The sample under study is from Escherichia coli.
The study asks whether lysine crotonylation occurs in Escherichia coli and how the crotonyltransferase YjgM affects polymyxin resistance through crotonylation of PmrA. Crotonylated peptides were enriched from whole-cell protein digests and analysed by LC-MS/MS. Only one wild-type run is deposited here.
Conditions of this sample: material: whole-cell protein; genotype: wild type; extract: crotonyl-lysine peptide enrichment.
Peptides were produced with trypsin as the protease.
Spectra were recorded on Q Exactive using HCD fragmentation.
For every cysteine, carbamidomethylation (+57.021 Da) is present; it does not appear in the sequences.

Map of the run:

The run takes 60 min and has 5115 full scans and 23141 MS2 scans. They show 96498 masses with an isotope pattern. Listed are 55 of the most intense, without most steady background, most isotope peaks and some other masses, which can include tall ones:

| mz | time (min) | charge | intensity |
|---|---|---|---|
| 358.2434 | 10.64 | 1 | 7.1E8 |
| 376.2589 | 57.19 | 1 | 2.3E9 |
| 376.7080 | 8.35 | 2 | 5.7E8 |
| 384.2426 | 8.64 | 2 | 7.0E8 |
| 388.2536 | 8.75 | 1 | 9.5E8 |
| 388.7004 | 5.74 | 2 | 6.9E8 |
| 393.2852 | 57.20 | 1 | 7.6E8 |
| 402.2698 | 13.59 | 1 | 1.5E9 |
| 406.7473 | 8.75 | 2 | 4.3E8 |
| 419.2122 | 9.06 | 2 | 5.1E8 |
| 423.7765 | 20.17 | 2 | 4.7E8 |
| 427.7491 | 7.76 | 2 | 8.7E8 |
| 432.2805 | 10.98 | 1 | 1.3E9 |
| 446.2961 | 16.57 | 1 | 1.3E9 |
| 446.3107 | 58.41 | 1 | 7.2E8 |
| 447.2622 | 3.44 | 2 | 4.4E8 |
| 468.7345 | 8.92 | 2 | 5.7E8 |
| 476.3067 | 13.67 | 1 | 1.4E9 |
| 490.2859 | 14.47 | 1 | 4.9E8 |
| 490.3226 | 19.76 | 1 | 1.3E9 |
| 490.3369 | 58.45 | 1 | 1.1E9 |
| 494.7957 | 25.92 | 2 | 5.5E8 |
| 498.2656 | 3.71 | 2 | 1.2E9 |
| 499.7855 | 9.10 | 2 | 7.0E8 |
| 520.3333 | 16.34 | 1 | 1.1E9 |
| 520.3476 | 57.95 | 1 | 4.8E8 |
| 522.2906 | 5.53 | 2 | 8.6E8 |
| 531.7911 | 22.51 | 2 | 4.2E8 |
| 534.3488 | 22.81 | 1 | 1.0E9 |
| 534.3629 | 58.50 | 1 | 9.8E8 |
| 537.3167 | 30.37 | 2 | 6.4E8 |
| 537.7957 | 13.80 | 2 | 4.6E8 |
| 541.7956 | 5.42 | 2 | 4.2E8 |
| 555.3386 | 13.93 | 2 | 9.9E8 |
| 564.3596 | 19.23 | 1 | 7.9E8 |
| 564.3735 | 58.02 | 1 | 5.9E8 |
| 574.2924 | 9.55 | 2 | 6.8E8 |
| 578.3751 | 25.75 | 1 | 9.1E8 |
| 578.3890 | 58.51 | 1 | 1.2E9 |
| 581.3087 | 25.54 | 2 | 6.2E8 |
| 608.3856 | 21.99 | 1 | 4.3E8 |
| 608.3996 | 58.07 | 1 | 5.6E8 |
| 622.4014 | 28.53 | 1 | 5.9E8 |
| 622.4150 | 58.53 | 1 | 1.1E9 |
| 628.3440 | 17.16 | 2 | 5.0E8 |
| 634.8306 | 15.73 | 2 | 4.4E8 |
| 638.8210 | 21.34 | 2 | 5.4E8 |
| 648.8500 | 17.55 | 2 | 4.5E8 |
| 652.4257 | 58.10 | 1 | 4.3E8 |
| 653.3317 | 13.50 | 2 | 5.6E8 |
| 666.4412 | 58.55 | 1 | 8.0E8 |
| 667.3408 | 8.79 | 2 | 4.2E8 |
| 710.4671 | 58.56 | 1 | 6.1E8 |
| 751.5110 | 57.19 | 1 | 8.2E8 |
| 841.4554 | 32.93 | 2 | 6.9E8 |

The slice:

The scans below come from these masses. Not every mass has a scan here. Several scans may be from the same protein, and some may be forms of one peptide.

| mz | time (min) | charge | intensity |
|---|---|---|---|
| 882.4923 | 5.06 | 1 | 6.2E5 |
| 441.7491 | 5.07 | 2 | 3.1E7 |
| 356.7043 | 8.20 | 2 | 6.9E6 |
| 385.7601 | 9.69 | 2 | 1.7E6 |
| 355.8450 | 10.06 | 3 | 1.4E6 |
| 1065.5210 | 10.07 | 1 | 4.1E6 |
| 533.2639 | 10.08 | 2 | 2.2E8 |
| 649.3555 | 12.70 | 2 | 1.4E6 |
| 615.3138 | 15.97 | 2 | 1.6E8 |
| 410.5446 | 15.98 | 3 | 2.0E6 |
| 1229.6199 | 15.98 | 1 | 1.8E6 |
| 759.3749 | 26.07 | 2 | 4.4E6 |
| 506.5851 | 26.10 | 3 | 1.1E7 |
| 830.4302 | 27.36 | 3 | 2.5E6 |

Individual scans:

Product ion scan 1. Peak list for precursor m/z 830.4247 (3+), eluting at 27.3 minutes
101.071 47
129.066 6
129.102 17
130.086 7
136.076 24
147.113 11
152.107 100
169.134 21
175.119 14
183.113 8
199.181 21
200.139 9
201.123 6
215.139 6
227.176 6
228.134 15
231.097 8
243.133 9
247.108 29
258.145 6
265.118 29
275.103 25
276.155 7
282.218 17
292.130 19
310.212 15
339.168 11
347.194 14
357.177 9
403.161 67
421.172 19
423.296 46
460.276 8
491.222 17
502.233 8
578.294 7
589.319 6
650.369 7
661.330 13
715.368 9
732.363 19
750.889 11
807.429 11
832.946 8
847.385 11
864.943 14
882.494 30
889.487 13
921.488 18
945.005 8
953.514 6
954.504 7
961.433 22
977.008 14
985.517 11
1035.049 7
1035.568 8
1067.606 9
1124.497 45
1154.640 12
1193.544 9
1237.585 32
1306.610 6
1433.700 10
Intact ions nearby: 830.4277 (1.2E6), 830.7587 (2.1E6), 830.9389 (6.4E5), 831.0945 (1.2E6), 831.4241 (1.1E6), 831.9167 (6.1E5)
Leading candidate: EYQVQLDIAM[Oxidation]QSGKPK[Crotonyl]EIAEK (very high, 98%)
Source protein: Elongation factor Ts (tsf, P0A6P3)
Explained peaks: 147.113 [y1]; 276.155 [y2]; 347.194 [y3]; 460.276 [y4]; 589.319 [y5]; 882.494 [y7]; 1067.606 [y9]; 1154.640 [y10]; 715.368 [y12++]; 750.889 [y13++]; 807.429 [y14++]; 864.943 [y15++]; 921.488 [y16++]; 985.517 [y17++]; 1035.049 [y18++]; 421.172 [b3]; 129.102 [y1-H2O]; 130.086 [y1-NH3]; 258.145 [y2-H2O]; 832.946 [y15-CH4SO++]; 889.487 [y16-CH4SO++]; 953.514 [y17-CH4SO++]; 977.008 [y17-NH3++]; 275.103 [b2-H2O]; 403.161 [b3-H2O]; 502.233 [b4-H2O]; 265.118 [a2]; 357.177 [int. QLD]; 101.071 [imm(Q)]; 136.076 [imm(Y)]

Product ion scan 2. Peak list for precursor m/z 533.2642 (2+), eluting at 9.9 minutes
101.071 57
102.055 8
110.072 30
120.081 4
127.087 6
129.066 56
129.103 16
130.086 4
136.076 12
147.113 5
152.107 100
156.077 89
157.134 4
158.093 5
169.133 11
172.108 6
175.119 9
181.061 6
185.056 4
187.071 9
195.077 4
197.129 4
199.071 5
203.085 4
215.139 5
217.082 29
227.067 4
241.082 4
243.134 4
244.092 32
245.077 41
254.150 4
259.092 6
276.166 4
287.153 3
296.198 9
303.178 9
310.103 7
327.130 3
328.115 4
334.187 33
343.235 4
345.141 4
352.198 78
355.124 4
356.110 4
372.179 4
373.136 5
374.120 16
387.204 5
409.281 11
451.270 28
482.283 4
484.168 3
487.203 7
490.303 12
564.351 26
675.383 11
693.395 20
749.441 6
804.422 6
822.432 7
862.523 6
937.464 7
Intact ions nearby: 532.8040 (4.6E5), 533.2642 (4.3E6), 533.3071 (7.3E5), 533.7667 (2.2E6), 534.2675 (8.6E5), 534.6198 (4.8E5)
Leading candidate: GADEELVK[Crotonyl]H (high, 90%)
Source protein: Elongation factor Ts (tsf, P0A6P3)
Explained peaks: 156.077 [y1]; 352.198 [y2]; 451.270 [y3]; 564.351 [y4]; 693.395 [y5]; 822.432 [y6]; 937.464 [y7]; 129.066 [b2]; 244.092 [b3]; 373.136 [b4]; 334.187 [y2-H2O]; 675.383 [y5-H2O]; 804.422 [y6-H2O]; 355.124 [b4-H2O]; 484.168 [b5-H2O]; 101.071 [a2]; 345.141 [a4]; 187.071 [int. AD]; 215.139 [int. EL-CO]; 217.082 [int. DE-CO]; 227.067 [int. DE-H2O]; 241.082 [int. EE-H2O]; 243.134 [int. EL]; 245.077 [int. DE]; 259.092 [int. EE]; 296.198 [int. VK[Crotonyl]]; 356.110 [int. DEE-H2O]; 372.179 [int. EEL]; 374.120 [int. DEE]; 409.281 [int. LVK[Crotonyl]]; 487.203 [int. DEEL]; 102.055 [imm(E)]; 110.072 [imm(H)]

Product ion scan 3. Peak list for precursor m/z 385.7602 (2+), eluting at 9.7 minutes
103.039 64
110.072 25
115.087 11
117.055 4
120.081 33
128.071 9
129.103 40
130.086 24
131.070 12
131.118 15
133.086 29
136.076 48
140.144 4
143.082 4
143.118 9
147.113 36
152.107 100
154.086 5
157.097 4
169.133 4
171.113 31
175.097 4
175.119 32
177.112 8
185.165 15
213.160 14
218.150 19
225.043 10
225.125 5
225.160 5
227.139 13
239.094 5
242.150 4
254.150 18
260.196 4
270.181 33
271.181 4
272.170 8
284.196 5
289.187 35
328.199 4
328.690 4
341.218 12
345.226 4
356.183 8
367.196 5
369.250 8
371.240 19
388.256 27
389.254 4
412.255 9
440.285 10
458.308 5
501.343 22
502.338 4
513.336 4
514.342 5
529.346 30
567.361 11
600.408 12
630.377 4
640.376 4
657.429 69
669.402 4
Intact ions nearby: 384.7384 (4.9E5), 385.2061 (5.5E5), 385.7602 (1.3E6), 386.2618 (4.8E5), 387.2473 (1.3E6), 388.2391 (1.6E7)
Leading candidate: IGVLVAAK (very high, 99%)
Source protein: Elongation factor Ts (tsf, P0A6P3)
Explained peaks: 147.113 [y1]; 218.150 [y2]; 289.187 [y3]; 388.256 [y4]; 501.343 [y5]; 600.408 [y6]; 657.429 [y7]; 171.113 [b2]; 270.181 [b3]; 129.103 [y1-H2O]; 130.086 [y1-NH3]; 143.118 [a2]; 242.150 [int. VAA]; 284.196 [int. LVA]; 369.250 [int. GVLV]

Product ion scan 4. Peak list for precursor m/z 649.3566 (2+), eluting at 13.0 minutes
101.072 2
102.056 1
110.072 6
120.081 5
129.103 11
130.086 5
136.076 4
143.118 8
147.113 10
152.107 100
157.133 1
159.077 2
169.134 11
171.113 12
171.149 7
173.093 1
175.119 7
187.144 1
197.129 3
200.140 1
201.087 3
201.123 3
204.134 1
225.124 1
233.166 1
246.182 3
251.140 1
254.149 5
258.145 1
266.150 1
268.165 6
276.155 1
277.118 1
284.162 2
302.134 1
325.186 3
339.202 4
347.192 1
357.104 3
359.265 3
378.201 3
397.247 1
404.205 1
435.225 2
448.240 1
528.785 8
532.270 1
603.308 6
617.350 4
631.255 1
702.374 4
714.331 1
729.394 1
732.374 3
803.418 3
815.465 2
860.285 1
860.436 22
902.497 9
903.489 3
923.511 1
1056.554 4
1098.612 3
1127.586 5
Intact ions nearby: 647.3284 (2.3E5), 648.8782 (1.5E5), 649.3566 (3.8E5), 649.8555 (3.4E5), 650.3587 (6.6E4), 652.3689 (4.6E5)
Leading candidate: VAAK[Crotonyl]GADEELVK (high, 90%)
Source protein: Elongation factor Ts (tsf, P0A6P3)
Explained peaks: 147.113 [y1]; 246.182 [y2]; 359.265 [y3]; 617.350 [y5]; 732.374 [y6]; 803.418 [y7]; 860.436 [y8]; 1056.554 [y9]; 528.785 [y9++]; 1127.586 [y10]; 171.113 [b2]; 129.103 [y1-H2O]; 130.086 [y1-NH3]; 143.118 [a2]; 325.186 [int. AK[Crotonyl]G]; 339.202 [int. AAK[Crotonyl]]; 102.056 [imm(E)]

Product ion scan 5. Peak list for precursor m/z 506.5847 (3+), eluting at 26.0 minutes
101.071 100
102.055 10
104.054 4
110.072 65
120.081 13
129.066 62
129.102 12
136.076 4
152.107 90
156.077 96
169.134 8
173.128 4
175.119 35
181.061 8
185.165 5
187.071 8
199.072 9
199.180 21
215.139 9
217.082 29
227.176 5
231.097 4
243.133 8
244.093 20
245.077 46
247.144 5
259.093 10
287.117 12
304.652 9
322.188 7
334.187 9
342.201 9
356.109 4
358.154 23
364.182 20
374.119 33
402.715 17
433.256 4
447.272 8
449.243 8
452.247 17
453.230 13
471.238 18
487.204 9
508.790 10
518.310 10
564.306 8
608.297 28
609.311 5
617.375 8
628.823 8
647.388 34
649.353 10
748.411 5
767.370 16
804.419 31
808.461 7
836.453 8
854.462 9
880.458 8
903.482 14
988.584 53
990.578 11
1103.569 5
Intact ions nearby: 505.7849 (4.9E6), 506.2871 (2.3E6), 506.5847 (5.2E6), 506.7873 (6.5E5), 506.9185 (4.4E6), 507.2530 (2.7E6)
Against scan 2, the neutral mass is about 452.22 Da heavier. Recurring here: scan 2's b2, b3 and y1. Moved by the same mass: scan 2's y2 to 804.419 (y6 here), y3 to 903.482 (y7 here).
Leading candidate: GADEELVK[Crotonyl]HIAMH (high, 90%)
Source protein: Elongation factor Ts (tsf, P0A6P3)
Explained peaks: 156.077 [y1]; 287.117 [y2]; 358.154 [y3]; 471.238 [y4]; 608.297 [y5]; 304.652 [y5++]; 804.419 [y6]; 402.715 [y6++]; 903.482 [y7]; 452.247 [y7++]; 508.790 [y8++]; 129.066 [b2]; 244.093 [b3]; 453.230 [y4-H2O]; 564.306 [y9-H2O++]; 628.823 [y10-H2O++]; 101.071 [a2]; 187.071 [int. AD]; 215.139 [int. EL-CO]; 217.082 [int. DE-CO]; 231.097 [int. EE-CO]; 243.133 [int. EL]; 245.077 [int. DE]; 259.093 [int. EE]; 322.188 [int. HIA]; 334.187 [int. K[Crotonyl]H]; 342.201 [int. ELV]; 356.109 [int. DEE-H2O]; 374.119 [int. DEE]; 433.256 [int. VK[Crotonyl]H]; 447.272 [int. K[Crotonyl]HI]; 487.204 [int. DEEL]; 518.310 [int. K[Crotonyl]HIA]; 102.055 [imm(E)]; 104.054 [imm(M)]; 110.072 [imm(H)]

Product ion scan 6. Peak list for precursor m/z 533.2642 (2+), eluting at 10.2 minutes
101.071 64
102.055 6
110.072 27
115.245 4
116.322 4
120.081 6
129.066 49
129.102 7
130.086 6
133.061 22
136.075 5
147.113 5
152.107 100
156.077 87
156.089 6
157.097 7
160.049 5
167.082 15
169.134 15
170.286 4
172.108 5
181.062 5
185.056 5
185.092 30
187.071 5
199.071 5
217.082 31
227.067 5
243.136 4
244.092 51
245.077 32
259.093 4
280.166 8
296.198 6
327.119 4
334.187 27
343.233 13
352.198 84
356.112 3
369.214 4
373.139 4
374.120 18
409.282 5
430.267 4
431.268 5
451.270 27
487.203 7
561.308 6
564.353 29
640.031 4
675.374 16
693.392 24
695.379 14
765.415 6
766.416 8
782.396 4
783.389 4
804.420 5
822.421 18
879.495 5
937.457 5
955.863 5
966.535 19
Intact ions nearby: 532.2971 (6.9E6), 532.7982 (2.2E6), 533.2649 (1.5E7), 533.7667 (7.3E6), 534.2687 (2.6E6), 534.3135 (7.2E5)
The same precursor as scan 2 and at about the same time. The peaks in common include scan 2's b4, y1, y2, y3, y4, y5, y6 and y7.
Leading candidate: GADEELVK[Crotonyl]H (high, 90%)
Source protein: Elongation factor Ts (tsf, P0A6P3)
Explained peaks: 156.077 [y1]; 352.198 [y2]; 451.270 [y3]; 564.353 [y4]; 693.392 [y5]; 822.421 [y6]; 937.457 [y7]; 129.066 [b2]; 244.092 [b3]; 373.139 [b4]; 334.187 [y2-H2O]; 675.374 [y5-H2O]; 804.420 [y6-H2O]; 101.071 [a2]; 187.071 [int. AD]; 217.082 [int. DE-CO]; 227.067 [int. DE-H2O]; 243.136 [int. EL]; 245.077 [int. DE]; 259.093 [int. EE]; 296.198 [int. VK[Crotonyl]]; 356.112 [int. DEE-H2O]; 374.120 [int. DEE]; 409.282 [int. LVK[Crotonyl]]; 487.203 [int. DEEL]; 102.055 [imm(E)]; 110.072 [imm(H)]

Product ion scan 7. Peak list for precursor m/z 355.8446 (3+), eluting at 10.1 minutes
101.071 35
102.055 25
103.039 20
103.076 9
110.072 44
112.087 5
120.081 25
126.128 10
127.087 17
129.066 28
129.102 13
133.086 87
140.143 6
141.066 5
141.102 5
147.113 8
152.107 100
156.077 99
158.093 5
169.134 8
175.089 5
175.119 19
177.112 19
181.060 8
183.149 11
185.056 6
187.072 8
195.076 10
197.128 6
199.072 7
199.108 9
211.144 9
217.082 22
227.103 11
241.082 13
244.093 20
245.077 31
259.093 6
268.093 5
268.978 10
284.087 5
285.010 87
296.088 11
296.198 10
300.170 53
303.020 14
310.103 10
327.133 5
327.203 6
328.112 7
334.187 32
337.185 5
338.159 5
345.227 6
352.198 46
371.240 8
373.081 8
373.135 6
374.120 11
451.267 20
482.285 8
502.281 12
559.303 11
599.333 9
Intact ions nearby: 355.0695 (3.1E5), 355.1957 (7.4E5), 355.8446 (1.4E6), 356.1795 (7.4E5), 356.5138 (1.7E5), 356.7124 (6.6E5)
The same neutral mass as scan 2, at another charge and at about the same time. The peaks in common include that scan's b2, b3, b4, y1, y2 and y3.
Leading candidate: GADEELVK[Crotonyl]H (high, 90%)
Source protein: Elongation factor Ts (tsf, P0A6P3)
Explained peaks: 156.077 [y1]; 352.198 [y2]; 451.267 [y3]; 129.066 [b2]; 244.093 [b3]; 373.135 [b4]; 334.187 [y2-H2O]; 101.071 [a2]; 374.120 [int. DEE]; 102.055 [imm(E)]; 110.072 [imm(H)]

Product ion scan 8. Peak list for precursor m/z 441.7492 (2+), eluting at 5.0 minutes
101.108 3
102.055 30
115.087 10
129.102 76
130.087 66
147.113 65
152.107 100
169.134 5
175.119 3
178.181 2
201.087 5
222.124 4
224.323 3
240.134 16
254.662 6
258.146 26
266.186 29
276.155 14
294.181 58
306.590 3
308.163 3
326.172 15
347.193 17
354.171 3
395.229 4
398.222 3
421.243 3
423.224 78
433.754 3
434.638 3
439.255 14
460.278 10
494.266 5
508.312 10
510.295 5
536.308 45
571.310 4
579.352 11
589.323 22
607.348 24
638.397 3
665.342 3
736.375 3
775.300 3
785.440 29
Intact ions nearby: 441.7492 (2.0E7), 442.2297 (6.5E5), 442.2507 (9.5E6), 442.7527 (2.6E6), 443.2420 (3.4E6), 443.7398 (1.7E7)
Relative to scan 1, the neutral mass is about 1606.77 Da lighter. The peaks in common include scan 1's y1, y2, y3, y4 and y5.
Leading candidate: PK[Crotonyl]EIAEK (high, 90%)
Source protein: Elongation factor Ts (tsf, P0A6P3)
Explained peaks: 147.113 [y1]; 276.155 [y2]; 347.193 [y3]; 460.278 [y4]; 589.323 [y5]; 785.440 [y6]; 294.181 [b2]; 423.224 [b3]; 536.308 [b4]; 607.348 [b5]; 129.102 [y1-H2O]; 130.087 [y1-NH3]; 258.146 [y2-H2O]; 571.310 [y5-H2O]; 266.186 [a2]; 395.229 [a3]; 508.312 [a4]; 579.352 [a5]; 201.087 [int. AE]; 308.163 [int. K[Crotonyl]E-H2O]; 326.172 [int. K[Crotonyl]E]; 421.243 [int. K[Crotonyl]EI-H2O]; 439.255 [int. K[Crotonyl]EI]; 510.295 [int. K[Crotonyl]EIA]; 101.108 [imm(K)]; 102.055 [imm(E)]

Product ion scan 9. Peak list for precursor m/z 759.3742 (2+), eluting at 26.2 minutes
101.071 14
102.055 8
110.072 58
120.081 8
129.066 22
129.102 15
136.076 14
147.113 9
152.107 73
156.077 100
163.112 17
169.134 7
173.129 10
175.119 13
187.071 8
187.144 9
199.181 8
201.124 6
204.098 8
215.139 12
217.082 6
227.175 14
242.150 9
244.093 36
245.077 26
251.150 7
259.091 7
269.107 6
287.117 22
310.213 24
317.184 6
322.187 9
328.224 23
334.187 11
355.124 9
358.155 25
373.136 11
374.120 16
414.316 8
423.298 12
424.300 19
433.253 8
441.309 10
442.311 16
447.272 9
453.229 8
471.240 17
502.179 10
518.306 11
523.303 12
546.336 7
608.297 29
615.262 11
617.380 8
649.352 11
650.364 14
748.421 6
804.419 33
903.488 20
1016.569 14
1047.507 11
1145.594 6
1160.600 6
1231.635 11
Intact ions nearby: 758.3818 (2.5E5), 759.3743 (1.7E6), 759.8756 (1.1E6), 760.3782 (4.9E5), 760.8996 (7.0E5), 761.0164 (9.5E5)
The same neutral mass as scan 5, in a different charge state and at about the same time. Recurring here: scan 5's b3, y1, y2, y3, y4, y5, y6 and y7.
Leading candidate: GADEELVK[Crotonyl]HIAMH (high, 90%)
Source protein: Elongation factor Ts (tsf, P0A6P3)
Explained peaks: 156.077 [y1]; 287.117 [y2]; 358.155 [y3]; 471.240 [y4]; 608.297 [y5]; 804.419 [y6]; 903.488 [y7]; 1016.569 [y8]; 129.066 [b2]; 244.093 [b3]; 373.136 [b4]; 502.179 [b5]; 615.262 [b6]; 1047.507 [b9]; 1160.600 [b10]; 1231.635 [b11]; 269.107 [y2-H2O]; 453.229 [y4-H2O]; 355.124 [b4-H2O]; 101.071 [a2]; 187.071 [int. AD]; 217.082 [int. DE-CO]; 245.077 [int. DE]; 251.150 [int. HI]; 259.091 [int. EE]; 322.187 [int. HIA]; 334.187 [int. K[Crotonyl]H]; 374.120 [int. DEE]; 433.253 [int. VK[Crotonyl]H]; 447.272 [int. K[Crotonyl]HI]; 518.306 [int. K[Crotonyl]HIA]; 102.055 [imm(E)]; 110.072 [imm(H)]

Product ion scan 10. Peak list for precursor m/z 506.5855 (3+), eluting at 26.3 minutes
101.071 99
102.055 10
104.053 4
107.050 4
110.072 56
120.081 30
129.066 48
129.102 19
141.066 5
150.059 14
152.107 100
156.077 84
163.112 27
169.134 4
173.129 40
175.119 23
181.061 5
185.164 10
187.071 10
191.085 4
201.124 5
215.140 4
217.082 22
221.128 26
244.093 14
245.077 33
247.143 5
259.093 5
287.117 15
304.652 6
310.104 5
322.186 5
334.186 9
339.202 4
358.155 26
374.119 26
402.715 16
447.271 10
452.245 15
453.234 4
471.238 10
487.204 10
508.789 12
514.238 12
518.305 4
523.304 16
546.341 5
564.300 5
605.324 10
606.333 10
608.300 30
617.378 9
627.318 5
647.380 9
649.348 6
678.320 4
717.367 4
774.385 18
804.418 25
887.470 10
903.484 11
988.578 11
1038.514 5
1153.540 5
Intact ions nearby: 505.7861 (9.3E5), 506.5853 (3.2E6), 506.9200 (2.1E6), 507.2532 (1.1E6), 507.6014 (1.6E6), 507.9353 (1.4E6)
The same neutral mass as scan 9, at another charge and at about the same time. The peaks in common include scan 9's b3, y1, y2, y3, y4, y5, y6 and y7.
Leading candidate: GADEELVK[Crotonyl]HIAMH (high, 90%)
Source protein: Elongation factor Ts (tsf, P0A6P3)
Explained peaks: 156.077 [y1]; 287.117 [y2]; 358.155 [y3]; 471.238 [y4]; 608.300 [y5]; 304.652 [y5++]; 804.418 [y6]; 402.715 [y6++]; 903.484 [y7]; 452.245 [y7++]; 508.789 [y8++]; 129.066 [b2]; 244.093 [b3]; 564.300 [y9-H2O++]; 101.071 [a2]; 187.071 [int. AD]; 217.082 [int. DE-CO]; 245.077 [int. DE]; 259.093 [int. EE]; 322.186 [int. HIA]; 334.186 [int. K[Crotonyl]H]; 374.119 [int. DEE]; 447.271 [int. K[Crotonyl]HI]; 487.204 [int. DEEL]; 518.305 [int. K[Crotonyl]HIA]; 546.341 [int. LVK[Crotonyl]H]; 102.055 [imm(E)]; 104.053 [imm(M)]; 110.072 [imm(H)]

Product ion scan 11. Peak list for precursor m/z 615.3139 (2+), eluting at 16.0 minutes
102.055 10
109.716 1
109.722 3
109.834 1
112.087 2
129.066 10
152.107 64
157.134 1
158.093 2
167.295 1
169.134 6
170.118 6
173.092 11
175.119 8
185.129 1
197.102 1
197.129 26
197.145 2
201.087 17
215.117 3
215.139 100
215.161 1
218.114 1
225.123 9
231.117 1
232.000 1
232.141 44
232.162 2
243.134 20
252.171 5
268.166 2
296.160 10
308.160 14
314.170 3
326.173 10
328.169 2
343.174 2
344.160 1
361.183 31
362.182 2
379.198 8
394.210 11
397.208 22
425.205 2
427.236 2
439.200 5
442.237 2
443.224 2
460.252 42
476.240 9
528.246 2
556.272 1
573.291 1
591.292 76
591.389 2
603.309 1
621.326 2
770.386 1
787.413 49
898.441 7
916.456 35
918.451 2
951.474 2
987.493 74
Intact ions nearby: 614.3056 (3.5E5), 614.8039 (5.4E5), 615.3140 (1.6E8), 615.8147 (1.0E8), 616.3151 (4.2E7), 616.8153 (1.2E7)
Leading candidate: EIAEK[Crotonyl]MVEGR (very high, 99%)
Source protein: Elongation factor Ts (tsf, P0A6P3)
Explained peaks: 175.119 [y1]; 232.141 [y2]; 361.183 [y3]; 460.252 [y4]; 591.292 [y5]; 787.413 [y6]; 394.210 [y6++]; 916.456 [y7]; 987.493 [y8]; 243.134 [b2]; 314.170 [b3]; 158.093 [y1-NH3]; 343.174 [y3-H2O]; 344.160 [y3-NH3]; 442.237 [y4-H2O]; 443.224 [y4-NH3]; 898.441 [y7-H2O]; 225.123 [b2-H2O]; 296.160 [b3-H2O]; 425.205 [b4-H2O]; 621.326 [b5-H2O]; 102.055 [a1]; 215.139 [a2]; 157.134 [int. IA-CO]; 173.092 [int. AE-CO]; 185.129 [int. IA]; 201.087 [int. AE]; 231.117 [int. MV]; 308.160 [int. EK[Crotonyl]-H2O]; 326.173 [int. EK[Crotonyl]]; 328.169 [int. K[Crotonyl]M]; 379.198 [int. AEK[Crotonyl]-H2O]; 397.208 [int. AEK[Crotonyl]]; 427.236 [int. K[Crotonyl]MV]; 528.246 [int. AEK[Crotonyl]M]; 112.087 [imm(R-NH3)]

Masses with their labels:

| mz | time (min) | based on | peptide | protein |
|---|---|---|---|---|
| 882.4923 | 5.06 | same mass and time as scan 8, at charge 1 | PK[Crotonyl]EIAEK | tsf |
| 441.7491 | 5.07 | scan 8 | PK[Crotonyl]EIAEK | tsf |
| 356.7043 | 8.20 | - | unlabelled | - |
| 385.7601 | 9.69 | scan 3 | IGVLVAAK | tsf |
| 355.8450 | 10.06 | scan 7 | GADEELVK[Crotonyl]H | tsf |
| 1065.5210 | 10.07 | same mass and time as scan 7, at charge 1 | GADEELVK[Crotonyl]H | tsf |
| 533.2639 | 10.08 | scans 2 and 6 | GADEELVK[Crotonyl]H | tsf |
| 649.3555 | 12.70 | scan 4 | VAAK[Crotonyl]GADEELVK | tsf |
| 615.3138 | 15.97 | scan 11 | EIAEK[Crotonyl]MVEGR | tsf |
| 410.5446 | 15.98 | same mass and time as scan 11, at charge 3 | EIAEK[Crotonyl]MVEGR | tsf |
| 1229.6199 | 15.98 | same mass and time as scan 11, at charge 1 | EIAEK[Crotonyl]MVEGR | tsf |
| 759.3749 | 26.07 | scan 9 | GADEELVK[Crotonyl]HIAMH | tsf |
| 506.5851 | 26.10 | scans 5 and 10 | GADEELVK[Crotonyl]HIAMH | tsf |
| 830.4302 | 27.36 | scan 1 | EYQVQLDIAM[Oxidation]QSGKPK[Crotonyl]EIAEK | tsf |

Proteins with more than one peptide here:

- Scans 1, 2, 3, 4, 5, 6, 7, 8, 9, 10 and 11: 7 peptides of Elongation factor Ts (tsf, P0A6P3). These scans cover residues 152-172 and 194-219 of its 283 residues.